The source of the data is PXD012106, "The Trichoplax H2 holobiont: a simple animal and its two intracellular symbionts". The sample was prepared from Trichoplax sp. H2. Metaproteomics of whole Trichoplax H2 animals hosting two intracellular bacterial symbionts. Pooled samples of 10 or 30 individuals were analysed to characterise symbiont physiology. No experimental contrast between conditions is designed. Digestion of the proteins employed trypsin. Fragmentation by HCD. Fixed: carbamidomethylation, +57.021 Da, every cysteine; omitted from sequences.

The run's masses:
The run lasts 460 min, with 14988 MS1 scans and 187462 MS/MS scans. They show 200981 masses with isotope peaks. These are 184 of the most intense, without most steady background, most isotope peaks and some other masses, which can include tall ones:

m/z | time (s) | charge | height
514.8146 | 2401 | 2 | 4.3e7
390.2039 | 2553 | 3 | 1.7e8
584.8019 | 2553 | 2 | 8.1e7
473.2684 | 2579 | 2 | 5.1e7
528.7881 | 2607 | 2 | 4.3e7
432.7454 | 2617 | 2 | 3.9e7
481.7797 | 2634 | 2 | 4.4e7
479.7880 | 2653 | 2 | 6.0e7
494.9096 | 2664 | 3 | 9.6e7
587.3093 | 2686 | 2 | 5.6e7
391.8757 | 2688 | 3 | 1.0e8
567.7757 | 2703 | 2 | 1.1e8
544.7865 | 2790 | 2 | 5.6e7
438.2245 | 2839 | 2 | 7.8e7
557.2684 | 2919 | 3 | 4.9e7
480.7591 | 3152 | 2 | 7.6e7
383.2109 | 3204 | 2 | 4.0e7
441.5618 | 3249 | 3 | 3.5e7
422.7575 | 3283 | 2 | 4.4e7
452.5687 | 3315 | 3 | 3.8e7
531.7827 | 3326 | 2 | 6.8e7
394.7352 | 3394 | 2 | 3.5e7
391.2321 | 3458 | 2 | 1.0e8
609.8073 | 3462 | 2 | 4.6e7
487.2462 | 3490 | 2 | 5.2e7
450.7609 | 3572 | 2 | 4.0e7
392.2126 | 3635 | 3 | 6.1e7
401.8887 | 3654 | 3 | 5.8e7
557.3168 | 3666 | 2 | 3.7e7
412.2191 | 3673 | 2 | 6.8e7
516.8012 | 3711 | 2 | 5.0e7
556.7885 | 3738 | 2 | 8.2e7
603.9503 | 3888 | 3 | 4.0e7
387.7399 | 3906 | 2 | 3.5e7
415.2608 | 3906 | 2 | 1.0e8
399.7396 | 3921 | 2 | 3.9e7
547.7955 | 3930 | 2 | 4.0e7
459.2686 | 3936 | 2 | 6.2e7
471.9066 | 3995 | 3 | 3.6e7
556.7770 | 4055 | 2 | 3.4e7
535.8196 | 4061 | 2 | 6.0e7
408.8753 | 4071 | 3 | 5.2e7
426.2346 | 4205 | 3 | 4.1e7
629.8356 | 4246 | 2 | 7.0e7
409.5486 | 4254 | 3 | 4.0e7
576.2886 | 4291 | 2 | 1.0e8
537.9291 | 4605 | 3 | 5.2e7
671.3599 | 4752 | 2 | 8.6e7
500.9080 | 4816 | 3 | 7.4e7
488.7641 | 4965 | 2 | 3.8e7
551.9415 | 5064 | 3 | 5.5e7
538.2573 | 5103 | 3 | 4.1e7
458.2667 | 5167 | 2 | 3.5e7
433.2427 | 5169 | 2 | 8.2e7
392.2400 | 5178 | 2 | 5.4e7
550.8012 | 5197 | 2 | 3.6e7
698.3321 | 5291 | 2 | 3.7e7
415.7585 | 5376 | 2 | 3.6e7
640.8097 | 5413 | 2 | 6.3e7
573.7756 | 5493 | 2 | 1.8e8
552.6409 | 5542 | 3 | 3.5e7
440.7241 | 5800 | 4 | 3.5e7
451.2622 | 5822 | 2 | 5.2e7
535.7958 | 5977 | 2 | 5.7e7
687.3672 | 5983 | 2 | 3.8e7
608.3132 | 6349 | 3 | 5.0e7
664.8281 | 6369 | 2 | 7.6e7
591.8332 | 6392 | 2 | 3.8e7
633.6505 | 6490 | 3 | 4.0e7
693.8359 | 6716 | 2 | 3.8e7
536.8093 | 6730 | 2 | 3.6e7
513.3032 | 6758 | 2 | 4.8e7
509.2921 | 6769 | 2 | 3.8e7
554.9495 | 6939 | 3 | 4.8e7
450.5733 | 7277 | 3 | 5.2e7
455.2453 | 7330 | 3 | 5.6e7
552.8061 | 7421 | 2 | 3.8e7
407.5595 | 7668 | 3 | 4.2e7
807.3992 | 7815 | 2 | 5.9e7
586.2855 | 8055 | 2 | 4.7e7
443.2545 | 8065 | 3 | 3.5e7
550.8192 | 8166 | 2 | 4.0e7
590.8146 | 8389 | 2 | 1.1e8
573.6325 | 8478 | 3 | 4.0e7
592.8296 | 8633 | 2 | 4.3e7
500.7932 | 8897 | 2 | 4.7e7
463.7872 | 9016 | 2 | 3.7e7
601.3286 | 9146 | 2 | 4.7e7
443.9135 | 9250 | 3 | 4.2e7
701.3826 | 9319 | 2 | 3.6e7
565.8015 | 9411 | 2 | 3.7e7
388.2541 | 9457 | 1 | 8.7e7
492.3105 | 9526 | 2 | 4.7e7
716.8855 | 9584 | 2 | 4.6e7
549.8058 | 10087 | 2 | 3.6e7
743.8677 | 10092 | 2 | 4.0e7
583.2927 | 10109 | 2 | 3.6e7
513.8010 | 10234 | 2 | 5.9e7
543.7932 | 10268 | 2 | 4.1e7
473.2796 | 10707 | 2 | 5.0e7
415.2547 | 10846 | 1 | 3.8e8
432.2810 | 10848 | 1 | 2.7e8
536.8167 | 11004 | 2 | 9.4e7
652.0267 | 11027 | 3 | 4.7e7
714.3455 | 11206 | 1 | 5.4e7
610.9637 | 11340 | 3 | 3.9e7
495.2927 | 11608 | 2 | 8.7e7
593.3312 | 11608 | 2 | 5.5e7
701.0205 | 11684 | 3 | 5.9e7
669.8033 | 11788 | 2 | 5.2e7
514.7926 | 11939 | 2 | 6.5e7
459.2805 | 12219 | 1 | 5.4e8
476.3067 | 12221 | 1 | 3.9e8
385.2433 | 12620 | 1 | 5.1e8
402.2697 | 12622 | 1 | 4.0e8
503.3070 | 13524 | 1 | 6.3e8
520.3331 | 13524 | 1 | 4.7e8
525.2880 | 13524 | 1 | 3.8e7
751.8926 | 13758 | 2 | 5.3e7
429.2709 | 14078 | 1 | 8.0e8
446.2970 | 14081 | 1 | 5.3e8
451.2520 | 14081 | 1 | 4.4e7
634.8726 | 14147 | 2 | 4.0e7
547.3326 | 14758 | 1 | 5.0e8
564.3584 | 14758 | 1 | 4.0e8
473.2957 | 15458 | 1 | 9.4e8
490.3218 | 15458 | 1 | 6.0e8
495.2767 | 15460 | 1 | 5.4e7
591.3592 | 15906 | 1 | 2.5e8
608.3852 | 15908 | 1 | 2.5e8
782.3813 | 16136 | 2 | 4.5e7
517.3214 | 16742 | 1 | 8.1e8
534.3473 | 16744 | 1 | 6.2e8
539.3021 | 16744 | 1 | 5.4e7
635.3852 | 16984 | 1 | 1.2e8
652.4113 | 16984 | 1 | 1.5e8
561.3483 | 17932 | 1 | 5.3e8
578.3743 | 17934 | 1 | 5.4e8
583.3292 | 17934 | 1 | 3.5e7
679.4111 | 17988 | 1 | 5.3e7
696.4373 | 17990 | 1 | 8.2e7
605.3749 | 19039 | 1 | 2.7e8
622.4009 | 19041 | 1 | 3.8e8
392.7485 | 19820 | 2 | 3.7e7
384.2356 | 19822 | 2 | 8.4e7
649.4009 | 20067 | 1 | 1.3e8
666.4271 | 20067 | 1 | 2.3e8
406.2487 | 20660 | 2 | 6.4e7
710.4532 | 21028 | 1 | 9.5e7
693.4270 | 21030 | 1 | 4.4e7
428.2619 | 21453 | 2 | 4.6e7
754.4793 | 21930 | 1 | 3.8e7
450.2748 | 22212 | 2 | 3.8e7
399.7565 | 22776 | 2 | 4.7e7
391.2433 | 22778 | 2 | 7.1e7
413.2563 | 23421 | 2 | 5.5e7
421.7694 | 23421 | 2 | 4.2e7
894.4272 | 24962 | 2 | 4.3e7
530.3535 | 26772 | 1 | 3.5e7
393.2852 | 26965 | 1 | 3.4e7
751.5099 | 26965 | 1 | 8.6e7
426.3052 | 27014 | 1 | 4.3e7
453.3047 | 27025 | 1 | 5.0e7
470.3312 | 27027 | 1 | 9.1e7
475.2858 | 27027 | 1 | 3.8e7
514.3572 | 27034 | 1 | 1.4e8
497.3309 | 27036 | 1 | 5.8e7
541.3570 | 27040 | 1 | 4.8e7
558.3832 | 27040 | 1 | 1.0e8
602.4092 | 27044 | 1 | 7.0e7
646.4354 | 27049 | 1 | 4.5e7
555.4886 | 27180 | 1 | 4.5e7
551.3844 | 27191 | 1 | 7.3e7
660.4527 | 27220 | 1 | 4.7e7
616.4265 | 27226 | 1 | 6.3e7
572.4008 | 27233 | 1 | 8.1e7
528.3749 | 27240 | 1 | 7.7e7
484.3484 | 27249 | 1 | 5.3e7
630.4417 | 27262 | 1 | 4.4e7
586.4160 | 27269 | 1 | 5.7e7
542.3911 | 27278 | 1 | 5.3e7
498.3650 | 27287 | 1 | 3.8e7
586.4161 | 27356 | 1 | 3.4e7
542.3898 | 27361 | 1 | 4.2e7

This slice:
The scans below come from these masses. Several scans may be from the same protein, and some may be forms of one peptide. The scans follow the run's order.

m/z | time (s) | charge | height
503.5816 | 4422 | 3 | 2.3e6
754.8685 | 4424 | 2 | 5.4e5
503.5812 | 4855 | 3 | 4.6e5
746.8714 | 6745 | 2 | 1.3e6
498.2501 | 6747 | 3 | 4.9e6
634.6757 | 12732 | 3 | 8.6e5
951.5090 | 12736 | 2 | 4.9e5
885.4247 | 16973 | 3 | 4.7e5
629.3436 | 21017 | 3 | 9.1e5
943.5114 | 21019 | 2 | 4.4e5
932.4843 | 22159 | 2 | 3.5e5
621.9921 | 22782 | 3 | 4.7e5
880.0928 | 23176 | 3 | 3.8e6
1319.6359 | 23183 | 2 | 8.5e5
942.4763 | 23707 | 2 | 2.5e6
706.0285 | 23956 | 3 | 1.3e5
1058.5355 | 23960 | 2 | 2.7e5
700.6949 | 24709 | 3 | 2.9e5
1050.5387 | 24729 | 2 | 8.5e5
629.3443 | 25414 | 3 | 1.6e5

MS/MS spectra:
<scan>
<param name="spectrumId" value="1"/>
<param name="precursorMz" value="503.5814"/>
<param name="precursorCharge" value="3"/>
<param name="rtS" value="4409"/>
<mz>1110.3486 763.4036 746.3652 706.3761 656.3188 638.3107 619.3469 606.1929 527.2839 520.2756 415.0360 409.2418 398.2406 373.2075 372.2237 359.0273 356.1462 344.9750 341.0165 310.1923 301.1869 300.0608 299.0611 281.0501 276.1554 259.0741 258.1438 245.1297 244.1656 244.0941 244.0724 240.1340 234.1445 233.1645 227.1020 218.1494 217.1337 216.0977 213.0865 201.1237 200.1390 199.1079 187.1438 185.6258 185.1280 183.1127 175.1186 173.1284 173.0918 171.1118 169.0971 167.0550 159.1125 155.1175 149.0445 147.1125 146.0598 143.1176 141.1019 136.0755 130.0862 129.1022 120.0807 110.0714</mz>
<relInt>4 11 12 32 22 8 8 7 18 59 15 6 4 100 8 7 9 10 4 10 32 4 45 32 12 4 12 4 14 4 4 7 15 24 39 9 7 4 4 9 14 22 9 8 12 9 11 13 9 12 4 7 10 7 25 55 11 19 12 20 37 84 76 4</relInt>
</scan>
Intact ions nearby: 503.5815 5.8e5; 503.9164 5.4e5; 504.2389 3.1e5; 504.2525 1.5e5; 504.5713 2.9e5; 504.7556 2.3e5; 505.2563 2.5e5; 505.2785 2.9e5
Fragment ions: {"y1": 147.1125, "y2": 276.1554, "y3": 373.2075, "y4": 520.2756, "y5": 619.3469, "y6": 706.3761, "b2": 200.1390, "b3": 301.1869, "b4": 398.2406, "b5": 527.2839, "b6": 656.3188, "y1-H2O": 129.1022, "y1-NH3": 130.0862, "y2-H2O": 258.1438, "b2-NH3": 183.1127, "b6-H2O": 638.3107, "internal-TP-CO": 171.1118, "internal-AT": 173.0918, "internal-TP": 199.1079, "internal-FP-CO": 217.1337, "internal-PE": 227.1020, "internal-FP": 245.1297, "internal-PEE": 356.1462, "imm. F": 120.0807}
Peptide call: KATPEEM(+15.99)SVFPEK 99%

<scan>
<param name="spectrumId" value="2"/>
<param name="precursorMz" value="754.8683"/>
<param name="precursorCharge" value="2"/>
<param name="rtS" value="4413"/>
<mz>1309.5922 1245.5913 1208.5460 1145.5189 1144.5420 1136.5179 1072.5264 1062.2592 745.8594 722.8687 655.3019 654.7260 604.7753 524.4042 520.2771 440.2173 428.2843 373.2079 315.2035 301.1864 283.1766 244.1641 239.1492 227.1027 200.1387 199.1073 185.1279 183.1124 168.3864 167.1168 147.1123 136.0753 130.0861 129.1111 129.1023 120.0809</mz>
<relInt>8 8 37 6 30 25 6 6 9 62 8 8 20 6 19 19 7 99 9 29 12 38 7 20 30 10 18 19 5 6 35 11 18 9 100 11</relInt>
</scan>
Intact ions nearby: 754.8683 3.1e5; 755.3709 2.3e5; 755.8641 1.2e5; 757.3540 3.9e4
Same neutral mass as scan 1, at another charge and at about the same time. Recurring here: scan 1's b2, b3, y1, y3 and y4.
Fragment ions: {"y1": 147.1123, "y3": 373.2079, "y4": 520.2771, "y10": 1208.5460, "y10^2": 604.7753, "y11": 1309.5922, "y11^2": 655.3019, "b2": 200.1387, "b3": 301.1864, "b10": 1136.5179, "y1-H2O": 129.1023, "y1-NH3": 130.0861, "y10-CH4SO": 1144.5420, "y11-CH4SO": 1245.5913, "b2-NH3": 183.1124, "b3-H2O": 283.1766, "b10-CH4SO": 1072.5264, "prec-CH4SO^2": 722.8687, "prec-H2O^2": 745.8594, "internal-TP": 199.1073, "internal-PE": 227.1027, "imm. F": 120.0809}
Peptide call: KATPEEM(+15.99)SVFPEK 90%

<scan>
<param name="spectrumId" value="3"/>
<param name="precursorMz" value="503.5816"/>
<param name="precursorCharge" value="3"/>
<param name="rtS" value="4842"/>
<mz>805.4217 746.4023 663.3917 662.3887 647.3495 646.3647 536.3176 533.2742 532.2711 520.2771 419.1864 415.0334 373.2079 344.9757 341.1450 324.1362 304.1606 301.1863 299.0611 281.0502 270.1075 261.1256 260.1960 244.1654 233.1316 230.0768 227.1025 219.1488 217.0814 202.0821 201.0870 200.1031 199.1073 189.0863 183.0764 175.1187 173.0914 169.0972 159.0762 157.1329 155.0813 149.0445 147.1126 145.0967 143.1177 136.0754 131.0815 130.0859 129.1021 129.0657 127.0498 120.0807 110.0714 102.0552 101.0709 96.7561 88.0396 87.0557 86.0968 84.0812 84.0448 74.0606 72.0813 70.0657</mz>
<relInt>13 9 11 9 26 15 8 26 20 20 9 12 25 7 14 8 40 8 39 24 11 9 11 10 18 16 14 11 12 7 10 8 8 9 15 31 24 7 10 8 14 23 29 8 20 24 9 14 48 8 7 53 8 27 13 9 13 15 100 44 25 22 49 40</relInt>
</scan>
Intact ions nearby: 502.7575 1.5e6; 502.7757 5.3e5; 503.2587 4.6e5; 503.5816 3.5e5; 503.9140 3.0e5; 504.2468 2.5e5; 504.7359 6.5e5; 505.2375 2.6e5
Same precursor as scan 1, but 7 min later. Shared peaks include that scan's b3, y1, y3 and y4.
Fragment ions: {"y1": 147.1126, "y1^2": 74.0606, "y3": 373.2079, "y4": 520.2771, "b3": 301.1863, "y1-H2O": 129.1021, "y1-NH3": 130.0859, "imm. P": 70.0657, "imm. V": 72.0813, "imm. E-H2O": 84.0448, "imm. K-NH3": 84.0812, "imm. E": 102.0552, "imm. F": 120.0807}
Peptide call: KATPEEM(+15.99)SVFPEK 90%

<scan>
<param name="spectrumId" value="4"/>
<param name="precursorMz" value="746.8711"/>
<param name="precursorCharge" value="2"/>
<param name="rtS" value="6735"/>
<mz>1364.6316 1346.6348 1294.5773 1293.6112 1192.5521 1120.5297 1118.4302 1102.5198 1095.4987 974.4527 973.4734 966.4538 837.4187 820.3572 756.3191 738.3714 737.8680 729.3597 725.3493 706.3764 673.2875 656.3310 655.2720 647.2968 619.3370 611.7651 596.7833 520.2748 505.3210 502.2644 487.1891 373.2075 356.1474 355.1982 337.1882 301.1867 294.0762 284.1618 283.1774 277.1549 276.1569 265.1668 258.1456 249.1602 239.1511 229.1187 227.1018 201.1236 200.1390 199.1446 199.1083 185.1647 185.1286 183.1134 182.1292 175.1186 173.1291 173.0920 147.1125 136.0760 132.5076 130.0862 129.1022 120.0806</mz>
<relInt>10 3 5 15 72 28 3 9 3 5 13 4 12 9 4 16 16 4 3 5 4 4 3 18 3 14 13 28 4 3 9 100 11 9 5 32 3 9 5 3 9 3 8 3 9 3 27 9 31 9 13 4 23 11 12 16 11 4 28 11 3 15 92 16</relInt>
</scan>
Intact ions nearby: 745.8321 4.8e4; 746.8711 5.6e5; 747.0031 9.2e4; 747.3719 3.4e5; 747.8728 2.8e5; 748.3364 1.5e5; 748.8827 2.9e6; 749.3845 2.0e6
Against scan 2, this peptide measures about 15.99 Da lighter. The peaks in common include scan 2's b2, b3, y1, y3 and y4. Shifted by that mass, divided by the ion's charge: that scan's b10 to 1120.5297, y10 to 1192.5521, y10^2 to 596.7833, y11 to 1293.6112, y11^2 to 647.2968.
Fragment ions: {"y1": 147.1125, "y2": 276.1569, "y3": 373.2075, "y4": 520.2748, "y5": 619.3370, "y6": 706.3764, "y7": 837.4187, "y8": 966.4538, "y9": 1095.4987, "y10": 1192.5521, "y10^2": 596.7833, "y11": 1293.6112, "y11^2": 647.2968, "y12": 1364.6316, "b2": 200.1390, "b3": 301.1867, "b6": 656.3310, "b9": 973.4734, "b10": 1120.5297, "b12": 1346.6348, "y1-H2O": 129.1022, "y1-NH3": 130.0862, "y2-H2O": 258.1456, "y3-H2O": 355.1982, "y4-H2O": 502.2644, "b2-H2O": 182.1292, "b2-NH3": 183.1134, "b3-H2O": 283.1774, "b3-NH3": 284.1618, "b10-H2O": 1102.5198, "prec-H2O^2": 737.8680, "prec-NH3^2": 738.3714, "internal-AT": 173.0920, "internal-TP": 199.1083, "internal-PE": 227.1018, "internal-PEE": 356.1474, "internal-PEEMSV": 673.2875, "imm. F": 120.0806}
Peptide call: KATPEEMSVFPEK 99%

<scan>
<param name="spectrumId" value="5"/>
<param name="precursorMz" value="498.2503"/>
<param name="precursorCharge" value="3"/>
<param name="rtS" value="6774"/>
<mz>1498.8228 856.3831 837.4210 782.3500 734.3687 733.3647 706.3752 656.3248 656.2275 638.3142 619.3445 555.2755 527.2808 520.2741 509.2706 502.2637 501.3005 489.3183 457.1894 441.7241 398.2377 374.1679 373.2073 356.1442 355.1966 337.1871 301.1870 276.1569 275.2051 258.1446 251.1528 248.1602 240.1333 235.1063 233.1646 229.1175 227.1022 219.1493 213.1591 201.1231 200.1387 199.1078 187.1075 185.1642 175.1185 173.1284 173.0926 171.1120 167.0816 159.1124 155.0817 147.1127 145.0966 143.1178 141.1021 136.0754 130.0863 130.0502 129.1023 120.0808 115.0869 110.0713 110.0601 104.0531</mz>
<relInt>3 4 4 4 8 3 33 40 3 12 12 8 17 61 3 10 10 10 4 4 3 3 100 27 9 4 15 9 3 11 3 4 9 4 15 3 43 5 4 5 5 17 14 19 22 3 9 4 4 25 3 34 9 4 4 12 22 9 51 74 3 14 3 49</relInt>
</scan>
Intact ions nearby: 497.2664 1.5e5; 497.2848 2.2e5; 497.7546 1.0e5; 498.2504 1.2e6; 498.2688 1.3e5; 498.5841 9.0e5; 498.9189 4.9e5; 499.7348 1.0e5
The same neutral mass as scan 4, in a different charge state. Shared peaks include that scan's b6, y1, y2, y3, y4, y5, y6 and y7.
Fragment ions: {"y1": 147.1127, "y2": 276.1569, "y3": 373.2073, "y3^2": 187.1075, "y4": 520.2741, "y5": 619.3445, "y6": 706.3752, "y7": 837.4210, "b2": 200.1387, "b3": 301.1870, "b4": 398.2377, "b5": 527.2808, "b6": 656.3248, "y1-H2O": 129.1023, "y1-NH3": 130.0863, "y2-H2O": 258.1446, "y3-H2O": 355.1966, "y4-H2O": 502.2637, "b5-H2O": 509.2706, "b6-H2O": 638.3142, "b8-H2O": 856.3831, "internal-AT-CO": 145.0966, "internal-AT-H2O": 155.0817, "internal-TP-CO": 171.1120, "internal-AT": 173.0926, "internal-TP": 199.1078, "internal-PE": 227.1022, "internal-PEE": 356.1442, "internal-FPE": 374.1679, "internal-TPEE": 457.1894, "imm. M": 104.0531, "imm. F": 120.0808}
Peptide call: KATPEEMSVFPEK 99%

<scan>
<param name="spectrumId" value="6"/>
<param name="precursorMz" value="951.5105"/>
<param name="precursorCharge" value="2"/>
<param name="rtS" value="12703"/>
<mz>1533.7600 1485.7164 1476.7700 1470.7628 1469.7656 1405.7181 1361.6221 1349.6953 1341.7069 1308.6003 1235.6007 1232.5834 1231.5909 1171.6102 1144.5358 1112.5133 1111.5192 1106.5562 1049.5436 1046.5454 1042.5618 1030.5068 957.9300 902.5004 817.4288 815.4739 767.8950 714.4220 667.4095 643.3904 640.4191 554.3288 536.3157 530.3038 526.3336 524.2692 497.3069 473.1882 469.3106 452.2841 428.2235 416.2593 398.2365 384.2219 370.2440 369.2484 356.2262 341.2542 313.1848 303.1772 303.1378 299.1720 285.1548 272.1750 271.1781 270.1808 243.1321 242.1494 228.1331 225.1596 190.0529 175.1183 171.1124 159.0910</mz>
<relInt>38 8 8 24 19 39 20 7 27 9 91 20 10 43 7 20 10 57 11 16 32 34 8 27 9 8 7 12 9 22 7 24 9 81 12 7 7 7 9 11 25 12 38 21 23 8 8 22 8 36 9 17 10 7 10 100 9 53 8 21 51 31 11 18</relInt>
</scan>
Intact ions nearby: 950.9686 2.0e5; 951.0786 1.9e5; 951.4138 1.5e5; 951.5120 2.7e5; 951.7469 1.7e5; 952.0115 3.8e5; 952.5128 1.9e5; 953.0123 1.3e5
Fragment ions: {"y1": 175.1183, "y2": 303.1772, "y3": 416.2593, "y4": 530.3038, "y5": 643.3904, "y6": 714.4220, "y7": 815.4739, "y8": 902.5004, "y9": 1049.5436, "y10": 1106.5562, "y11": 1235.6007, "y13": 1405.7181, "y14": 1476.7700, "y15": 1533.7600, "b2": 171.1124, "b3": 270.1808, "b4": 369.2484, "b6": 497.3069, "b7": 554.3288, "b8": 667.4095, "y10-CH4SO": 1042.5618, "y11-CH4SO": 1171.6102, "y13-CH4SO": 1341.7069, "y15-CH4SO": 1469.7656, "b7-H2O": 536.3157, "a4": 341.2542, "a6": 469.3106, "a7": 526.3336, "internal-IN": 228.1331, "internal-IQ": 242.1494, "internal-IE": 243.1321, "internal-VGAG": 285.1548, "internal-AIN": 299.1720, "internal-GVVG": 313.1848, "y15-CH4SO 13C": 1470.7628}
Peptide call: IGVVGAGIEGM(+15.99)STAINIQR 99%

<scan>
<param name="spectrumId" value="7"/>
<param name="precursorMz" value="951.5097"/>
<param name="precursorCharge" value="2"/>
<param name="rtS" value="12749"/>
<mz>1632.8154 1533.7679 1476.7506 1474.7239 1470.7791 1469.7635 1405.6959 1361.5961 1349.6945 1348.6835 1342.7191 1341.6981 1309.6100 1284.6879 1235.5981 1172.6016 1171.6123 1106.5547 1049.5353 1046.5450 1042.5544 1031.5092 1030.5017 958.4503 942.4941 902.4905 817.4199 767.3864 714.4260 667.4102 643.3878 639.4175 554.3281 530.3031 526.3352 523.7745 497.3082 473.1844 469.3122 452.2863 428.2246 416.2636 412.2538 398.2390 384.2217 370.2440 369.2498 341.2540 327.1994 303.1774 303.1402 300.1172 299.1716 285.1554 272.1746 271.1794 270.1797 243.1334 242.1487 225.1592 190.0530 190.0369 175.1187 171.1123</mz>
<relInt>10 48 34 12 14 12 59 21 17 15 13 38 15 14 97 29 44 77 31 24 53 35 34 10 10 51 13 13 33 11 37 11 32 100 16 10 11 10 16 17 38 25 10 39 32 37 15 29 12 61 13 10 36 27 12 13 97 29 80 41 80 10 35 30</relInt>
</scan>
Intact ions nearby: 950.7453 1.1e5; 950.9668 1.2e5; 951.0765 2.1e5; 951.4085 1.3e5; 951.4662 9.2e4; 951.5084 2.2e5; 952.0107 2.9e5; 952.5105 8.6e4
Same precursor as scan 6. Shared peaks include that scan's y6, y8, y9, y10, y11, y13, y14 and y15.
Fragment ions: {"y1": 175.1187, "y2": 303.1774, "y3": 416.2636, "y4": 530.3031, "y5": 643.3878, "y6": 714.4260, "y8": 902.4905, "y9": 1049.5353, "y10": 1106.5547, "y11": 1235.5981, "y12": 1348.6835, "y13": 1405.6959, "y14": 1476.7506, "y15": 1533.7679, "y15^2": 767.3864, "y16": 1632.8154, "b2": 171.1123, "b3": 270.1797, "b4": 369.2498, "b6": 497.3082, "b7": 554.3281, "b8": 667.4102, "y10-CH4SO": 1042.5544, "y12-CH4SO": 1284.6879, "y15-CH4SO": 1469.7635, "a4": 341.2540, "a6": 469.3122, "a7": 526.3352, "a8": 639.4175, "prec-H2O^2": 942.4941, "internal-IQ": 242.1487, "internal-IE": 243.1334, "internal-VGAG": 285.1554, "internal-AIN": 299.1716, "internal-VVGA": 327.1994, "internal-AINI": 412.2538, "y12 13C": 1349.6945, "y15-CH4SO 13C": 1470.7791}
Peptide call: IGVVGAGIEGM(+15.99)STAINIQR 99%

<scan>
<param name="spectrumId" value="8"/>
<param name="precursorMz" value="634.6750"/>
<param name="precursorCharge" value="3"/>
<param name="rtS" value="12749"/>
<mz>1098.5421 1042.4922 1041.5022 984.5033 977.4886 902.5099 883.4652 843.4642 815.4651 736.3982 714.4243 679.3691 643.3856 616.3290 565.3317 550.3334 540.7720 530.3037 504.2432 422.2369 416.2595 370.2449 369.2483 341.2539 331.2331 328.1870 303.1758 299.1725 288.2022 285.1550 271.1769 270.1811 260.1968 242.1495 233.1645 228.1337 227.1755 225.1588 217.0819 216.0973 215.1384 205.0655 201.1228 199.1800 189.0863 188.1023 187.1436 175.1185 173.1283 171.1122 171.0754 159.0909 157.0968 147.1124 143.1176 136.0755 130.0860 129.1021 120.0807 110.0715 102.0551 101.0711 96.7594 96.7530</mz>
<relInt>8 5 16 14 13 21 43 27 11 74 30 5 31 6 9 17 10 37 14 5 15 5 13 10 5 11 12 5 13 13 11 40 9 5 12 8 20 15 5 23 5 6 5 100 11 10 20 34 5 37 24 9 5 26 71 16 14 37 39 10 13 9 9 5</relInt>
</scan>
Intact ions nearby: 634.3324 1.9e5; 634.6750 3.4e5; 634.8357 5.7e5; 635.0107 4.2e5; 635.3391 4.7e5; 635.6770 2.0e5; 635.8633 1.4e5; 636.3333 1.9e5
Same neutral mass as scan 7, in a different charge state and at about the same time. The peaks in common include scan 7's b4, y1, y2, y3, y4, y5, y6 and y8.
Fragment ions: {"y1": 175.1185, "y2": 303.1758, "y3": 416.2595, "y4": 530.3037, "y5": 643.3856, "y6": 714.4243, "y7": 815.4651, "y8": 902.5099, "b2": 171.1122, "b3": 270.1811, "b4": 369.2483, "a2": 143.1176, "a4": 341.2539, "internal-VGA": 228.1337, "internal-AGI": 242.1495, "internal-AIN": 299.1725, "imm. Q": 101.0711, "imm. E": 102.0551}
Peptide call: IGVVGAGIEGM(+15.99)STAINIQR 99%
Probably co-isolated: GLNTFGEYVIR (2+, m/z 634.83): b3 285.1550, y2 288.2022, y4 550.3334, y6 736.3982, y7 883.4652

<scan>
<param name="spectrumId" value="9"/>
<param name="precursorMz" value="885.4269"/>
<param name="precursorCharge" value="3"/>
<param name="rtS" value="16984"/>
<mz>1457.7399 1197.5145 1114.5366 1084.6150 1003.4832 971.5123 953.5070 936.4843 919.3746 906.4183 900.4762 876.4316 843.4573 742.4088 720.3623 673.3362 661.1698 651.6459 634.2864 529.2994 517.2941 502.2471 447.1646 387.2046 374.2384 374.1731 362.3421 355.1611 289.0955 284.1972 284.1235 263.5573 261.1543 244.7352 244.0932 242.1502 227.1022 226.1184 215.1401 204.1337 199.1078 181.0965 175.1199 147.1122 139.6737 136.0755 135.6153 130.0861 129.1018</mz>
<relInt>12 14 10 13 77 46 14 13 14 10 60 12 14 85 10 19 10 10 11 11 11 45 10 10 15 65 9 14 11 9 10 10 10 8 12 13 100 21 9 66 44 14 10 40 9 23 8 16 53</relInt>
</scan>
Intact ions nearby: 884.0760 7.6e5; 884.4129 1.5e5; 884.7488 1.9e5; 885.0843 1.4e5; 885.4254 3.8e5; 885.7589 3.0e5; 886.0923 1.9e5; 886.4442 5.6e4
Fragment ions: {"y1": 147.1122, "y4": 517.2941, "y6": 742.4088, "y7": 843.4573, "y8": 900.4762, "y9": 971.5123, "y10": 1084.6150, "y13": 1457.7399, "b12": 1197.5145, "y1-H2O": 129.1018, "y1-NH3": 130.0861, "y9-H2O": 953.5070, "b10-H2O": 919.3746, "internal-LAG": 242.1502, "internal-CGA": 289.0955, "internal-PQE": 355.1611, "internal-PEF": 374.1731}
Peptide call: AGSTNCGAAFIM(+15.99)PEFLAGTPQELQK 90%

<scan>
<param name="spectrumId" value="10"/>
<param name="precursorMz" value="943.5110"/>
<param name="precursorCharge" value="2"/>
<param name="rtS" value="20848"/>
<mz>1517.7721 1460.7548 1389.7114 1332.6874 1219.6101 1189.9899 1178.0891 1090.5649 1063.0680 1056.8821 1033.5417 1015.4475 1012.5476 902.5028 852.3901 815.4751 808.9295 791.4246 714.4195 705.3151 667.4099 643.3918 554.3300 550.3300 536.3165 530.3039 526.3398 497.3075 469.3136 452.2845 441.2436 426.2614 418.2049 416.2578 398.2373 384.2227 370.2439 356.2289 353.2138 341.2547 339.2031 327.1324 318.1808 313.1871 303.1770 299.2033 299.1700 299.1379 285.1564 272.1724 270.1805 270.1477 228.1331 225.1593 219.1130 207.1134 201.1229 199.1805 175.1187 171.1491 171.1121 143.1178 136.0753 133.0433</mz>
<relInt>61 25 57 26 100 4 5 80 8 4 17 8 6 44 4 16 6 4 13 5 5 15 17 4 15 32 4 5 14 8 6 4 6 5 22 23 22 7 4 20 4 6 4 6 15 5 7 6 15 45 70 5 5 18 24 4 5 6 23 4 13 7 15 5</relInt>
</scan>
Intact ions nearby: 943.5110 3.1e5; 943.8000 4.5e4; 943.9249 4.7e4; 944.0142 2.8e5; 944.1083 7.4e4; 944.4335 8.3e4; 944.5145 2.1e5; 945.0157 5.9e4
Relative to scan 8, this peptide measures about 16.00 Da lighter. Shared peaks include scan 8's y1, y2, y3, y4, y5, y6, y7 and y8.
Fragment ions: {"y1": 175.1187, "y2": 303.1770, "y3": 416.2578, "y4": 530.3039, "y5": 643.3918, "y6": 714.4195, "y7": 815.4751, "y8": 902.5028, "y9": 1033.5417, "y10": 1090.5649, "y11": 1219.6101, "y12": 1332.6874, "y13": 1389.7114, "y14": 1460.7548, "y15": 1517.7721, "y16^2": 808.9295, "b2": 171.1121, "b3": 270.1805, "b6": 497.3075, "b7": 554.3300, "b8": 667.4099, "b7-H2O": 536.3165, "a2": 143.1178, "a6": 469.3136, "internal-IN": 228.1331, "internal-VGAG": 285.1564, "internal-AIN": 299.1700, "internal-GVVG": 313.1871}
Peptide call: IGVVGAGIEGMSTAINIQR 99%

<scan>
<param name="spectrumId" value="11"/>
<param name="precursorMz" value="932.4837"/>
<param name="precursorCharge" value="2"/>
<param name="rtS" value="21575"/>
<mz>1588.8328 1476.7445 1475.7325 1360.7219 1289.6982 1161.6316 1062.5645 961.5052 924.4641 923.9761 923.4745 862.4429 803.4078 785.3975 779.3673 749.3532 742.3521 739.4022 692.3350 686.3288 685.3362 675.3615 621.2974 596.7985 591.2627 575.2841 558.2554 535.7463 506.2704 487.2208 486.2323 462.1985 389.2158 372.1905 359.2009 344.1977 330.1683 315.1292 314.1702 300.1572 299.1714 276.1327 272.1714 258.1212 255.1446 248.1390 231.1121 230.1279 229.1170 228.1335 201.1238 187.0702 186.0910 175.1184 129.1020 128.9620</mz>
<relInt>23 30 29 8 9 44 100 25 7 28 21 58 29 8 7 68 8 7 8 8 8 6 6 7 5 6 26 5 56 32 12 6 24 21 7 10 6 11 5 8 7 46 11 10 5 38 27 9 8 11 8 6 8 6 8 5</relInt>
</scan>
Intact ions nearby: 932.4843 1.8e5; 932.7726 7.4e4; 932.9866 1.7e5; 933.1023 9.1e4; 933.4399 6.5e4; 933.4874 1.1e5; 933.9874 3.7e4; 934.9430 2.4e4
Fragment ions: {"y1": 175.1184, "y2": 272.1714, "y3": 359.2009, "y4": 506.2704, "y5": 621.2974, "y6": 692.3350, "y7": 749.3532, "y8": 862.4429, "y9": 961.5052, "y10": 1062.5645, "y11": 1161.6316, "y12": 1289.6982, "y13": 1360.7219, "y14": 1475.7325, "y15": 1588.8328, "b2": 276.1327, "b3": 389.2158, "b5": 575.2841, "y2-NH3": 255.1446, "b2-H2O": 258.1212, "b3-NH3": 372.1905, "b4-H2O": 486.2323, "b4-NH3": 487.2208, "b5-NH3": 558.2554, "b6-H2O": 685.3362, "b7-NH3": 785.3975, "a2": 248.1390, "prec-H2O^2": 923.4745, "prec-NH3^2": 923.9761, "internal-DA": 187.0702, "internal-VT": 201.1238, "internal-QV": 228.1335, "internal-ID": 229.1170, "internal-AQV": 299.1714, "internal-IDA": 300.1572, "internal-DAQ": 315.1292, "y14 13C": 1476.7445}
Peptide call: QFIDAQVTVIGADFSPR 99%

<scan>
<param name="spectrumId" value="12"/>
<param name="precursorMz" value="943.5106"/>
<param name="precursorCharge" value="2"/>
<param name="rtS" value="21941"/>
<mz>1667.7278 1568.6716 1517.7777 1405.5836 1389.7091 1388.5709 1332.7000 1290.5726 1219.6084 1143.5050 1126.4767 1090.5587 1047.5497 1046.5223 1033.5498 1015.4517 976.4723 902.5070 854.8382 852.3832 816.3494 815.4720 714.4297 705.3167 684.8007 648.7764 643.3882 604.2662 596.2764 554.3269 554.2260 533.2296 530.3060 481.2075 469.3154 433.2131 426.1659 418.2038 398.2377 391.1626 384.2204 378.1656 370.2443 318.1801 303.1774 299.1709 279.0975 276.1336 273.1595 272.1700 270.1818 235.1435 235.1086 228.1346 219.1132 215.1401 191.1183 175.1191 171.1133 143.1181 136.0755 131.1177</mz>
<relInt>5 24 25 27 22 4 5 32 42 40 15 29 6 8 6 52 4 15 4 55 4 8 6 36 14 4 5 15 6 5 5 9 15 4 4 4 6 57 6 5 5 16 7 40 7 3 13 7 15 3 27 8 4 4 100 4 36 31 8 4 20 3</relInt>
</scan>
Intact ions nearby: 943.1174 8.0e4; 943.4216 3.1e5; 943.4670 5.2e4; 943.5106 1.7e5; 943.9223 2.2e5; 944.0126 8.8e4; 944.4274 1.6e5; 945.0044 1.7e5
The same precursor as scan 10, but 18 min later. The peaks in common include that scan's y7, y8, y9, y10, y11, y12, y13 and y15.
Fragment ions: {"y1": 175.1191, "y2": 303.1774, "y4": 530.3060, "y5": 643.3882, "y6": 714.4297, "y7": 815.4720, "y8": 902.5070, "y9": 1033.5498, "y10": 1090.5587, "y11": 1219.6084, "y12": 1332.7000, "y13": 1389.7091, "y15": 1517.7777, "b2": 171.1133, "b3": 270.1818, "b7": 554.3269, "a2": 143.1181, "internal-VGA": 228.1346, "internal-AIN": 299.1709, "internal-MSTA": 391.1626}
Peptide call: IGVVGAGIEGMSTAINIQR 99%
Probably co-isolated: FAVYDFQYFTADGGER (2+, m/z 943.42): b2 219.1132, b3 318.1801, y4 418.2038, y5 533.2296, b5 596.2764, y6 604.2662, y7 705.3167, y8 852.3832, y9 1015.4517, y10 1143.5050, y11 1290.5726, y13 1568.6716, y14 1667.7278

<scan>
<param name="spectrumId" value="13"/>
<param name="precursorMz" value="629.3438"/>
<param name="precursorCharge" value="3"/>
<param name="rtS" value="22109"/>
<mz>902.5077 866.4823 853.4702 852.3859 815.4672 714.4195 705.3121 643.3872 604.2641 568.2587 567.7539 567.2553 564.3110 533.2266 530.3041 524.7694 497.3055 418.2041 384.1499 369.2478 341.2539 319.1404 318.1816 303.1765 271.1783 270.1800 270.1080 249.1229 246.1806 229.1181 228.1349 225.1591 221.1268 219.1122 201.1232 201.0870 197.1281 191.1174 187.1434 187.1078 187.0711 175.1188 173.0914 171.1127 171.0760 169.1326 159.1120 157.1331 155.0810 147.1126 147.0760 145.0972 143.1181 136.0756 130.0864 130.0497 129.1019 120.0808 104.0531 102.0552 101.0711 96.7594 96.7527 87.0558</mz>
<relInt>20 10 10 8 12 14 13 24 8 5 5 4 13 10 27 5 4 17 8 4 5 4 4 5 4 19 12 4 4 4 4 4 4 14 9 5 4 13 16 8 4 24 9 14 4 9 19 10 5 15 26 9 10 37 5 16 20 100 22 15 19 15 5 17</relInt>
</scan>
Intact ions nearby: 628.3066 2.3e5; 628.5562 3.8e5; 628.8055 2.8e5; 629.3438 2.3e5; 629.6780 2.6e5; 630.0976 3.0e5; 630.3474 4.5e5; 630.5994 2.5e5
The same neutral mass as scan 10, at another charge, but 21 min later. Shared peaks include scan 10's b6, y1, y2, y4, y5, y6, y7 and y8.
Fragment ions: {"y1": 175.1188, "y2": 303.1765, "y4": 530.3041, "y5": 643.3872, "y6": 714.4195, "y7": 815.4672, "y8": 902.5077, "b2": 171.1127, "b3": 270.1800, "b4": 369.2478, "b6": 497.3055, "b10": 853.4702, "a2": 143.1181, "a4": 341.2539, "internal-VGA": 228.1349, "imm. N": 87.0558, "imm. Q": 101.0711, "imm. E": 102.0552, "imm. M": 104.0531}
Peptide call: IGVVGAGIEGMSTAINIQR 99%
Probably co-isolated: FAVYDFQYFTADGGER (3+, m/z 629.29): b2 219.1122, b3 318.1816, y4 418.2041, y5 533.2266, y6 604.2641, y7 705.3121, y8 852.3859

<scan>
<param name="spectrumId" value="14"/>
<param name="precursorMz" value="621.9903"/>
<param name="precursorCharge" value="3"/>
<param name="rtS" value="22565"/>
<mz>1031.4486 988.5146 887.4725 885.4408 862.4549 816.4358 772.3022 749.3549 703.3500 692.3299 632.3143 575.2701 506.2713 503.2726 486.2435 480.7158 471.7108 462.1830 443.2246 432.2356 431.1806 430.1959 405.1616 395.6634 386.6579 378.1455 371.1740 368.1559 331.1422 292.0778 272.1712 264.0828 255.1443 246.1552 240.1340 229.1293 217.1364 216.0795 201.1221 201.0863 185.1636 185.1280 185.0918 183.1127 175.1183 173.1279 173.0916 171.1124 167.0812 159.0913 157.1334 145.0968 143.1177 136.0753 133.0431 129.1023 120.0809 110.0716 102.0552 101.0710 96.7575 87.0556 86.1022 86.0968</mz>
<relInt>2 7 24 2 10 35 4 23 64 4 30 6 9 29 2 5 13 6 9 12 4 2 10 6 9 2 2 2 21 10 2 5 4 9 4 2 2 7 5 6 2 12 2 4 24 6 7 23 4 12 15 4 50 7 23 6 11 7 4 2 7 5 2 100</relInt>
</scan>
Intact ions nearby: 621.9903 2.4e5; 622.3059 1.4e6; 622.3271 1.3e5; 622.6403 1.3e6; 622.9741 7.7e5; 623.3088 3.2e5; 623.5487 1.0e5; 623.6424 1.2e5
Same neutral mass as scan 11, at another charge, but 17 min later. Recurring here: that scan's y1, y2, y4, y6 and y7.
Fragment ions: {"y1": 175.1183, "y2": 272.1712, "y4": 506.2713, "y6": 692.3299, "y7": 749.3549, "y2-NH3": 255.1443, "b8-H2O": 885.4408, "a1": 101.0710, "imm. L/I": 86.0968, "imm. F": 120.0809}
Peptide call: QFIDAQVTVIGADFSPR 90%
Probably co-isolated: AVCMLSNTTAIAEAWAR (3+, m/z 622.31): b2 171.1124, y2 246.1552, b3 331.1422, y3 432.2356, b4 462.1830, y4 503.2726, b5 575.2701, y5 632.3143, y6 703.3500, y7 816.4358, y8 887.4725, y9 988.5146

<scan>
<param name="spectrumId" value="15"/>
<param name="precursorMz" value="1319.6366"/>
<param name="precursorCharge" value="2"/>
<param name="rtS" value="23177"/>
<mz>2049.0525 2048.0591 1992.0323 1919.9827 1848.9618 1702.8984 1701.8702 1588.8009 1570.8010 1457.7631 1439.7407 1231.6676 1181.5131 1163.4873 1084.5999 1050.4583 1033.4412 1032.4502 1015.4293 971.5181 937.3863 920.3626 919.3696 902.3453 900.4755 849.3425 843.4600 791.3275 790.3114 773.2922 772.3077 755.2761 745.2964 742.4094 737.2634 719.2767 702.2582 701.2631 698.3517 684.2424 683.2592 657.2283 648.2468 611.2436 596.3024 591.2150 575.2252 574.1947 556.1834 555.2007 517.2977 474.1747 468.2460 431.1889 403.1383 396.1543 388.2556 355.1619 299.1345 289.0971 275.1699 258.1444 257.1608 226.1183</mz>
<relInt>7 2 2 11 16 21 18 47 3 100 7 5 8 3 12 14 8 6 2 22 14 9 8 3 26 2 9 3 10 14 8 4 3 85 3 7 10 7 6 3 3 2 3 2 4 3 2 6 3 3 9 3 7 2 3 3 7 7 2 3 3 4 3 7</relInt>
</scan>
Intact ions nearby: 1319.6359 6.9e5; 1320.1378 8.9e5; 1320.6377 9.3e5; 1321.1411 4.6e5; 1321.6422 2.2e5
Compared with scan 9, the neutral mass is about 16.00 Da lighter. Shared peaks include that scan's y4, y6, y7, y8, y9, y10 and y13. Shifted by that mass: scan 9's b12 to 1181.5131.
Fragment ions: {"y2": 275.1699, "y3": 388.2556, "y4": 517.2977, "y6": 742.4094, "y7": 843.4600, "y8": 900.4755, "y9": 971.5181, "y10": 1084.5999, "y11": 1231.6676, "y13": 1457.7631, "y14": 1588.8009, "y15": 1701.8702, "y16": 1848.9618, "y17": 1919.9827, "y19": 2048.0591, "b5": 431.1889, "b6": 591.2150, "b7": 648.2468, "b8": 719.2767, "b9": 790.3114, "b10": 937.3863, "b11": 1050.4583, "b12": 1181.5131, "y2-H2O": 257.1608, "y2-NH3": 258.1444, "y13-H2O": 1439.7407, "y14-H2O": 1570.8010, "b4-H2O": 299.1345, "b6-NH3": 574.1947, "b8-H2O": 701.2631, "b8-NH3": 702.2582, "b9-H2O": 772.3077, "b9-NH3": 773.2922, "b10-H2O": 919.3696, "b10-NH3": 920.3626, "b11-H2O": 1032.4502, "b11-NH3": 1033.4412, "b12-H2O": 1163.4873, "internal-PQ": 226.1183, "internal-CGA": 289.0971, "internal-PQE": 355.1619, "internal-NCGA": 403.1383, "internal-PQEL": 468.2460, "internal-PQELQ": 596.3024}
Peptide call: AGSTNCGAAFIMPEFLAGTPQELQK 99%

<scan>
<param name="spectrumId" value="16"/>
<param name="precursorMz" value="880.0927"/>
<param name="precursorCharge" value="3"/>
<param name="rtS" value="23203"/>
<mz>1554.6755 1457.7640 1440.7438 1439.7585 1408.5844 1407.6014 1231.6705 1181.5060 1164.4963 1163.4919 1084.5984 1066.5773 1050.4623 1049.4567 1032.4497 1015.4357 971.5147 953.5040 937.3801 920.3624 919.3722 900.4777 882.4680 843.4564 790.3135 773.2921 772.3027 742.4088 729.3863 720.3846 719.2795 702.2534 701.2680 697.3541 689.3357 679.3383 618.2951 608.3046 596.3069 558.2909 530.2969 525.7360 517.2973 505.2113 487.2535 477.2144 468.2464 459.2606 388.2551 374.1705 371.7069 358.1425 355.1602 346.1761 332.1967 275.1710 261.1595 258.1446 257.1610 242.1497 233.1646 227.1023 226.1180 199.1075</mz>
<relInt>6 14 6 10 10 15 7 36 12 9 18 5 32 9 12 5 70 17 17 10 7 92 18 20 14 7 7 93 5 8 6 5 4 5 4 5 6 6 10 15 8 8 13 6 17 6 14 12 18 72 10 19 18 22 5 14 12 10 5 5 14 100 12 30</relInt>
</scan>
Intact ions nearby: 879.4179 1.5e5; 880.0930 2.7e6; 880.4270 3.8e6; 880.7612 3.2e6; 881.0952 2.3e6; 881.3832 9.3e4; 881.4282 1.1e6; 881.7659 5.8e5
The same neutral mass as scan 15, at another charge and at about the same time. The peaks in common include that scan's y4, y6, y7, y8, y9, y10, y11 and y13.
Fragment ions: {"y2": 275.1710, "y3": 388.2551, "y4": 517.2973, "y6": 742.4088, "y6^2": 371.7069, "y7": 843.4564, "y8": 900.4777, "y9": 971.5147, "y10": 1084.5984, "y11": 1231.6705, "y13": 1457.7640, "y13^2": 729.3863, "b8": 719.2795, "b9": 790.3135, "b10": 937.3801, "b11": 1050.4623, "b12": 1181.5060, "b14": 1407.6014, "b15": 1554.6755, "y2-H2O": 257.1610, "y2-NH3": 258.1446, "y8-H2O": 882.4680, "y9-H2O": 953.5040, "y13-H2O": 1439.7585, "y13-NH3": 1440.7438, "y13-H2O^2": 720.3846, "b8-H2O": 701.2680, "b8-NH3": 702.2534, "b9-H2O": 772.3027, "b9-NH3": 773.2921, "b10-H2O": 919.3722, "b10-NH3": 920.3624, "b11-H2O": 1032.4497, "b12-H2O": 1163.4919, "internal-TP": 199.1075, "internal-PQ": 226.1180, "internal-PE": 227.1023, "internal-FI-CO": 233.1646, "internal-LQ": 242.1497, "internal-FI": 261.1595, "internal-AFI": 332.1967, "internal-PQE": 355.1602, "internal-MPE": 358.1425, "internal-PEF": 374.1705, "internal-PQEL": 468.2464, "internal-PEFL": 487.2535, "internal-MPEF": 505.2113, "internal-PEFLA": 558.2909, "internal-PQELQ": 596.3069, "b12-H2O 13C": 1164.4963}
Peptide call: AGSTNCGAAFIMPEFLAGTPQELQK 99%

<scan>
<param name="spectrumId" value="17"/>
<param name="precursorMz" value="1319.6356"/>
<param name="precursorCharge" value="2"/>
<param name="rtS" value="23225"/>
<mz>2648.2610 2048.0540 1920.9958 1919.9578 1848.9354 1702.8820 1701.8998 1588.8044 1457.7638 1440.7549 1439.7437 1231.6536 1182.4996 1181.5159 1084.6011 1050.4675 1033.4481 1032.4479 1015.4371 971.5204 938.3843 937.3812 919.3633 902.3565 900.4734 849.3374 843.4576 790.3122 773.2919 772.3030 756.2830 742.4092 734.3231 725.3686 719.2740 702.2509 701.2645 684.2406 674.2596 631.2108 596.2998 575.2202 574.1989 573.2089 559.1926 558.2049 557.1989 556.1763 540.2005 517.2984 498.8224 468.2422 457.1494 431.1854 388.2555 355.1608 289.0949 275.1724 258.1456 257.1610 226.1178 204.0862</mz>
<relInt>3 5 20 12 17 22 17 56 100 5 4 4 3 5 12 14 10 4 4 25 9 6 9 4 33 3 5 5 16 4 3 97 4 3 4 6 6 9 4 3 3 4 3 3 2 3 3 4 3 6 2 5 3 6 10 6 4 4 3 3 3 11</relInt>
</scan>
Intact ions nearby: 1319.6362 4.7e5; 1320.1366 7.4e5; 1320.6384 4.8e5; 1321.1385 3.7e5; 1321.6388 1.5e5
Same neutral mass as scan 16, in a different charge state and at about the same time. The peaks in common include scan 16's y4, y6, y7, y8, y9, y10, y11 and y13.
Fragment ions: {"y2": 275.1724, "y3": 388.2555, "y4": 517.2984, "y6": 742.4092, "y7": 843.4576, "y8": 900.4734, "y9": 971.5204, "y10": 1084.6011, "y11": 1231.6536, "y13": 1457.7638, "y14": 1588.8044, "y15": 1701.8998, "y16": 1848.9354, "y17": 1919.9578, "y19": 2048.0540, "b5": 431.1854, "b8": 719.2740, "b9": 790.3122, "b10": 937.3812, "b11": 1050.4675, "b12": 1181.5159, "y2-H2O": 257.1610, "y2-NH3": 258.1456, "y6-NH3": 725.3686, "y13-H2O": 1439.7437, "y13-NH3": 1440.7549, "b6-H2O": 573.2089, "b6-NH3": 574.1989, "b7-NH3": 631.2108, "b8-H2O": 701.2645, "b8-NH3": 702.2509, "b9-H2O": 772.3030, "b9-NH3": 773.2919, "b10-H2O": 919.3633, "b11-H2O": 1032.4479, "b11-NH3": 1033.4481, "internal-PQ": 226.1178, "internal-CGA": 289.0949, "internal-PQE": 355.1608, "internal-PQEL": 468.2422, "internal-PQELQ": 596.2998}
Peptide call: AGSTNCGAAFIMPEFLAGTPQELQK 99%

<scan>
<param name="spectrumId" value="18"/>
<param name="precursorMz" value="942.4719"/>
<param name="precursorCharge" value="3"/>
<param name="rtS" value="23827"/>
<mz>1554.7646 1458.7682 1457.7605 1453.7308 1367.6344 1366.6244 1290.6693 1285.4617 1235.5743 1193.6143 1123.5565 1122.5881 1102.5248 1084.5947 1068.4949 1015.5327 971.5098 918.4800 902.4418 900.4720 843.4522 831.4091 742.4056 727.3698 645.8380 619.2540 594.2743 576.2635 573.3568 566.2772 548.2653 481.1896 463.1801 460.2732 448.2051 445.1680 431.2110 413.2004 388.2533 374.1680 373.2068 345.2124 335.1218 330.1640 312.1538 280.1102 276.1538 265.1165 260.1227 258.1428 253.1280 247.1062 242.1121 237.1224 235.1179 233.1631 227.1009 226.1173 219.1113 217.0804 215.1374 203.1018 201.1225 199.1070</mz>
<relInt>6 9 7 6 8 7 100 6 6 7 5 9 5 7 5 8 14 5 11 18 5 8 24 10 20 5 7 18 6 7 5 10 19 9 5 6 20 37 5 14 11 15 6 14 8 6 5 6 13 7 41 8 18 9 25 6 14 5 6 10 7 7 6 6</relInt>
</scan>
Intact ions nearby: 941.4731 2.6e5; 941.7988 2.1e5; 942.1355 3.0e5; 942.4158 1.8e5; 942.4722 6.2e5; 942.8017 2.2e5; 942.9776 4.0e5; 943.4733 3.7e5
Fragment ions: {"y3": 388.2533, "y6": 742.4056, "y7": 843.4522, "y8": 900.4720, "y9": 971.5098, "y10": 1084.5947, "y13": 1457.7605, "b13": 1235.5743, "b14": 1366.6244, "y2-NH3": 258.1428, "b14 13C": 1367.6344, "y13 13C": 1458.7682}
Peptide call: GKAGSTNCGAAFIMPEFLAGTPQELQK with an M+2 precursor 90%

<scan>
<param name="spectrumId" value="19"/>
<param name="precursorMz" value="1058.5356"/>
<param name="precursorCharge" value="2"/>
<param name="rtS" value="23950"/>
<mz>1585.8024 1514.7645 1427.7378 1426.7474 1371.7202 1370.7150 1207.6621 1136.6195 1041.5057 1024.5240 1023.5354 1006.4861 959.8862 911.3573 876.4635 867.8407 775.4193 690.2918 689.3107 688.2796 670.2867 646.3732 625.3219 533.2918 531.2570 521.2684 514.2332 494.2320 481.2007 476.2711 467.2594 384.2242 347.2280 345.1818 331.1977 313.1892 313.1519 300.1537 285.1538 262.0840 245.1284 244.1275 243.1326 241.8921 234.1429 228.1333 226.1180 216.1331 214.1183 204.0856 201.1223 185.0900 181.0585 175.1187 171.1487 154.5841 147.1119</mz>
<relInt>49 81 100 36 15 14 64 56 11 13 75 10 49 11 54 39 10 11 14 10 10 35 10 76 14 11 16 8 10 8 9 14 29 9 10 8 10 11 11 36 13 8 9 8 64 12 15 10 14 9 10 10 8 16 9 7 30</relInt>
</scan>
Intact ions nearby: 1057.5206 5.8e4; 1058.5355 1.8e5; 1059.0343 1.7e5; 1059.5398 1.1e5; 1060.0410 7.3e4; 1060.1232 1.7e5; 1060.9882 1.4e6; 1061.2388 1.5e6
Fragment ions: {"y1": 147.1119, "y2": 234.1429, "y3": 347.2280, "y4": 476.2711, "y5": 533.2918, "y6": 646.3732, "y7": 775.4193, "y8": 876.4635, "y9": 1023.5354, "y10": 1136.6195, "y11": 1207.6621, "y12": 1370.7150, "y13": 1427.7378, "y14": 1514.7645, "y15": 1585.8024, "b4": 384.2242, "b5": 531.2570, "y2-H2O": 216.1331, "b5-CH4SO": 467.2594, "b5-NH3": 514.2332, "internal-IS": 201.1223, "internal-VN": 214.1183, "internal-EI": 243.1326, "internal-NM(+15.99)": 262.0840, "internal-EIG": 300.1537, "y12 13C": 1371.7202}
Peptide call: LGVNM(+15.99)ASGYALFTEIGEISK 99%

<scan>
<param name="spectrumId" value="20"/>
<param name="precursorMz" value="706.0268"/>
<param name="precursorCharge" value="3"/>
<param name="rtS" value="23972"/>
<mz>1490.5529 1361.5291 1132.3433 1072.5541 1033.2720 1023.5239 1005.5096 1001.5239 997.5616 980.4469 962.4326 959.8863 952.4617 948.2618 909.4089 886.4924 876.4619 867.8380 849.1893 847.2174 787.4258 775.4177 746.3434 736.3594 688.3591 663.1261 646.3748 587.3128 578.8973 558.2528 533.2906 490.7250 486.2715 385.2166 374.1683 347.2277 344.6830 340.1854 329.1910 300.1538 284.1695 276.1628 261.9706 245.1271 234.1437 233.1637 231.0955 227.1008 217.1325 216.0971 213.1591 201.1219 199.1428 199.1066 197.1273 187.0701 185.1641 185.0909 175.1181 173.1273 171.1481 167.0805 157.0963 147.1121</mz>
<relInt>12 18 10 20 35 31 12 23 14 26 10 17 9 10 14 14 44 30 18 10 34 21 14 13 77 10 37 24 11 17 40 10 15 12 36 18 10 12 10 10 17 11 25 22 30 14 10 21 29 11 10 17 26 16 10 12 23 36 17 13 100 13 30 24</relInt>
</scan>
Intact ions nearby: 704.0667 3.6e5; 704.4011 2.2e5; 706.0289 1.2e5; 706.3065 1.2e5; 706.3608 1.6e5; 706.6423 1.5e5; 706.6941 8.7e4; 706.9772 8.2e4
The same neutral mass as scan 19, in a different charge state and at about the same time. Shared peaks include that scan's y1, y2, y3, y5, y6, y7, y8 and y9.
Fragment ions: {"y1": 147.1121, "y2": 234.1437, "y3": 347.2277, "y5": 533.2906, "y6": 646.3748, "y7": 775.4177, "y8": 876.4619, "y9": 1023.5239, "b8": 746.3434, "b9": 909.4089, "b10": 980.4469, "b10-H2O": 962.4326, "internal-ASG": 216.0971, "internal-EIG": 300.1538}
Peptide call: LGVNM(+15.99)ASGYALFTEIGEISK 98%

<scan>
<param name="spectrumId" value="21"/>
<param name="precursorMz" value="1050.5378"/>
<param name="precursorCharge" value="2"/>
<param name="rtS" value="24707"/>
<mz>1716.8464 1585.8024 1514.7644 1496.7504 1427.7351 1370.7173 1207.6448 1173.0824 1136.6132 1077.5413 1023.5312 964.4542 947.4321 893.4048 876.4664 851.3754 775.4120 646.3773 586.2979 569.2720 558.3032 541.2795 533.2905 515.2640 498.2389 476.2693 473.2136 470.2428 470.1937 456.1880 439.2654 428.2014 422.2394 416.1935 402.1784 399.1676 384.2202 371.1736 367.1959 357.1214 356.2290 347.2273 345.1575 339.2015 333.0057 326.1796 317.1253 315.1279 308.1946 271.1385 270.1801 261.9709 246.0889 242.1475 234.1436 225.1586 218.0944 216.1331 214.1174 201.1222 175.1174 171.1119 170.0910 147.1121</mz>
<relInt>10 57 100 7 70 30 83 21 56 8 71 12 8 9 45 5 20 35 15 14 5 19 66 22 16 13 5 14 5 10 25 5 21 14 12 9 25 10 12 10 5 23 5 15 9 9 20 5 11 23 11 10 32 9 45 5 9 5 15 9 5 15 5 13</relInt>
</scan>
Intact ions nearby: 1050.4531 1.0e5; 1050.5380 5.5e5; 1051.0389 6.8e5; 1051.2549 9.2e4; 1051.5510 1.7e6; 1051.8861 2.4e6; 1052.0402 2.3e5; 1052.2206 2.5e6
Relative to scan 19, the neutral mass is about 16.00 Da lighter. Shared peaks include scan 19's y8, y9, y10, y11, y12, y13, y14 and y15. Shifted by that mass: that scan's b5 to 515.2640.
Fragment ions: {"y1": 147.1121, "y2": 234.1436, "y3": 347.2273, "y4": 476.2693, "y5": 533.2905, "y6": 646.3773, "y7": 775.4120, "y8": 876.4664, "y9": 1023.5312, "y10": 1136.6132, "y11": 1207.6448, "y12": 1370.7173, "y13": 1427.7351, "y14": 1514.7644, "y15": 1585.8024, "y16": 1716.8464, "b2": 171.1119, "b3": 270.1801, "b4": 384.2202, "b5": 515.2640, "b6": 586.2979, "b9": 893.4048, "b10": 964.4542, "b11": 1077.5413, "y2-H2O": 216.1331, "y14-H2O": 1496.7504, "b4-NH3": 367.1959, "b5-NH3": 498.2389, "b6-NH3": 569.2720, "b10-NH3": 947.4321, "a4": 356.2290, "a6": 558.3032, "internal-IS": 201.1222, "internal-VN": 214.1174, "internal-NM-CO": 218.0944, "internal-NM": 246.0889, "internal-GVN": 271.1385, "internal-NMA": 317.1253, "internal-VNM": 345.1575, "internal-GVNM": 402.1784, "internal-VNMA": 416.1935}
Peptide call: LGVNMASGYALFTEIGEISK 99%

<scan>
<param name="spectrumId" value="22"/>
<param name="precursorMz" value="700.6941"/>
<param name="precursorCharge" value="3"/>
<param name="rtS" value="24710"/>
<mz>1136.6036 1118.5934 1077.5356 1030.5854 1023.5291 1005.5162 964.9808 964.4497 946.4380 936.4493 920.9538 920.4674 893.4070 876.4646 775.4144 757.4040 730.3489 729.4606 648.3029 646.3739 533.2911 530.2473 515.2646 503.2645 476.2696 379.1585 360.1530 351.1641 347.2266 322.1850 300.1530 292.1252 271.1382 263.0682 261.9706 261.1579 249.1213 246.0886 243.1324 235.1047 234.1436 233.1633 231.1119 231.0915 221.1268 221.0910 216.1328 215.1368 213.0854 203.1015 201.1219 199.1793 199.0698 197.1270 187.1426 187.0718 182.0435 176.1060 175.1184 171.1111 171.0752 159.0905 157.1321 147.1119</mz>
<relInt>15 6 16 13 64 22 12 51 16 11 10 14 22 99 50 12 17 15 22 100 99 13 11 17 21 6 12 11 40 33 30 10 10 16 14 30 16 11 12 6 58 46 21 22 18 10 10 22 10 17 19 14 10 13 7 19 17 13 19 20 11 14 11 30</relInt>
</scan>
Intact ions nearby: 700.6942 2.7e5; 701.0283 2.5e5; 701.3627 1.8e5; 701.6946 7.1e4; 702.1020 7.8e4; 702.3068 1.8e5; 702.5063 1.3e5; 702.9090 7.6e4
Same neutral mass as scan 21, in a different charge state and at about the same time. The peaks in common include that scan's y3, y4, y5, y6, y7, y8, y9 and y10.
Fragment ions: {"y1": 147.1119, "y2": 234.1436, "y3": 347.2266, "y4": 476.2696, "y5": 533.2911, "y6": 646.3739, "y7": 775.4144, "y8": 876.4646, "y9": 1023.5291, "y10": 1136.6036, "b2": 171.1111, "b5": 515.2646, "b8": 730.3489, "b9": 893.4070, "b10": 964.4497, "b11": 1077.5356, "y2-H2O": 216.1328, "y7-H2O": 757.4040, "y9-H2O": 1005.5162, "y9-H2O^2": 503.2645, "y10-H2O": 1118.5934, "b10-H2O": 946.4380, "a10": 936.4493, "internal-GE": 187.0718, "internal-IS": 201.1219, "internal-EI-CO": 215.1368, "internal-GY": 221.0910, "internal-FT-CO": 221.1268, "internal-FT-H2O": 231.1119, "internal-LF-CO": 233.1633, "internal-YA": 235.1047, "internal-EI": 243.1324, "internal-NM": 246.0886, "internal-FT": 249.1213, "internal-LF": 261.1579, "internal-GVN": 271.1382, "internal-GYA": 292.1252, "internal-EIG": 300.1530, "internal-ASGY": 379.1585}
Peptide call: LGVNMASGYALFTEIGEISK 99%

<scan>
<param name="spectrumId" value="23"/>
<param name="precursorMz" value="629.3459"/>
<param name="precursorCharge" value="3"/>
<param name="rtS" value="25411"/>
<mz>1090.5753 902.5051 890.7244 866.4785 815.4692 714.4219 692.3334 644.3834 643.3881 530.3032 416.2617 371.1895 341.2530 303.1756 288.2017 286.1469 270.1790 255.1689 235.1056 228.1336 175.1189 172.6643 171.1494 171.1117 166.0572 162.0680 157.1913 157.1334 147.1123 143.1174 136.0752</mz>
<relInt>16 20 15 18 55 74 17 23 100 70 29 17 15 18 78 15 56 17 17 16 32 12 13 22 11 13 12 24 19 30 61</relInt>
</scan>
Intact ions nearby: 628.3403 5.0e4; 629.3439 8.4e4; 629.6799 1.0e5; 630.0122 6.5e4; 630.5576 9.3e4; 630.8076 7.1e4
Same precursor as scan 13, but 55 min later. The peaks in common include that scan's b3, y1, y2, y4, y5, y6, y7 and y8.
Fragment ions: {"y1": 175.1189, "y2": 303.1756, "y3": 416.2617, "y4": 530.3032, "y5": 643.3881, "y6": 714.4219, "y7": 815.4692, "y8": 902.5051, "y10": 1090.5753, "b2": 171.1117, "b3": 270.1790, "y2-NH3": 286.1469, "a2": 143.1174, "internal-IN": 228.1336, "internal-AGIE": 371.1895}
Peptide call: IGVVGAGIEGMSTAINIQR 99%

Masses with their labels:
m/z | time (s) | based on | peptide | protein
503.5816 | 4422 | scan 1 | KATPEEM(+15.99)SVFPEK | FAD dependent oxidoreductase domain-containing protein (B3S2T6)
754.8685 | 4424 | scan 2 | KATPEEM(+15.99)SVFPEK | FAD dependent oxidoreductase domain-containing protein (B3S2T6)
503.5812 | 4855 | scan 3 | KATPEEM(+15.99)SVFPEK | FAD dependent oxidoreductase domain-containing protein (B3S2T6)
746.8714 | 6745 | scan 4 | KATPEEMSVFPEK | FAD dependent oxidoreductase domain-containing protein (B3S2T6)
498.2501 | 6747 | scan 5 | KATPEEMSVFPEK | FAD dependent oxidoreductase domain-containing protein (B3S2T6)
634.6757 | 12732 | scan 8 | IGVVGAGIEGM(+15.99)STAINIQR | FAD dependent oxidoreductase domain-containing protein (B3S2T6)
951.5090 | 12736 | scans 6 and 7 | IGVVGAGIEGM(+15.99)STAINIQR | FAD dependent oxidoreductase domain-containing protein (B3S2T6)
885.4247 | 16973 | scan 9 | AGSTNCGAAFIM(+15.99)PEFLAGTPQELQK | FAD dependent oxidoreductase domain-containing protein (B3S2T6)
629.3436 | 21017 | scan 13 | IGVVGAGIEGMSTAINIQR | FAD dependent oxidoreductase domain-containing protein (B3S2T6)
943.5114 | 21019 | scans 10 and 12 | IGVVGAGIEGMSTAINIQR | FAD dependent oxidoreductase domain-containing protein (B3S2T6)
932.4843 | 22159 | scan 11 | QFIDAQVTVIGADFSPR | FAD dependent oxidoreductase domain-containing protein (B3S2T6)
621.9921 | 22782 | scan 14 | QFIDAQVTVIGADFSPR | FAD dependent oxidoreductase domain-containing protein (B3S2T6)
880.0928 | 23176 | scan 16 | AGSTNCGAAFIMPEFLAGTPQELQK | FAD dependent oxidoreductase domain-containing protein (B3S2T6)
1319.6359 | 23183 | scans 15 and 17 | AGSTNCGAAFIMPEFLAGTPQELQK | FAD dependent oxidoreductase domain-containing protein (B3S2T6)
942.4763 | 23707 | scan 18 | GKAGSTNCGAAFIMPEFLAGTPQELQK with an M+2 precursor | FAD dependent oxidoreductase domain-containing protein (B3S2T6)
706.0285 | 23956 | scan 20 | LGVNM(+15.99)ASGYALFTEIGEISK | FAD dependent oxidoreductase domain-containing protein (B3S2T6)
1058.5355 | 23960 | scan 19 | LGVNM(+15.99)ASGYALFTEIGEISK | FAD dependent oxidoreductase domain-containing protein (B3S2T6)
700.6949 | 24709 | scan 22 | LGVNMASGYALFTEIGEISK | FAD dependent oxidoreductase domain-containing protein (B3S2T6)
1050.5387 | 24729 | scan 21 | LGVNMASGYALFTEIGEISK | FAD dependent oxidoreductase domain-containing protein (B3S2T6)
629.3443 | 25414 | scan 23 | IGVVGAGIEGMSTAINIQR | FAD dependent oxidoreductase domain-containing protein (B3S2T6)

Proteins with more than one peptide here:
- Scans 1, 2, 3, 4, 5, 6, 7, 8, 9, 10, 11, 12, 13, 14, 15, 16, 17, 18, 19, 20, 21, 22 and 23: 6 peptides of FAD dependent oxidoreductase domain-containing protein (TRIADDRAFT_64116, B3S2T6, Trichoplax adhaerens). These scans cover residues 26-61, 64-90, 112-131 and 145-157 of its 370 residues.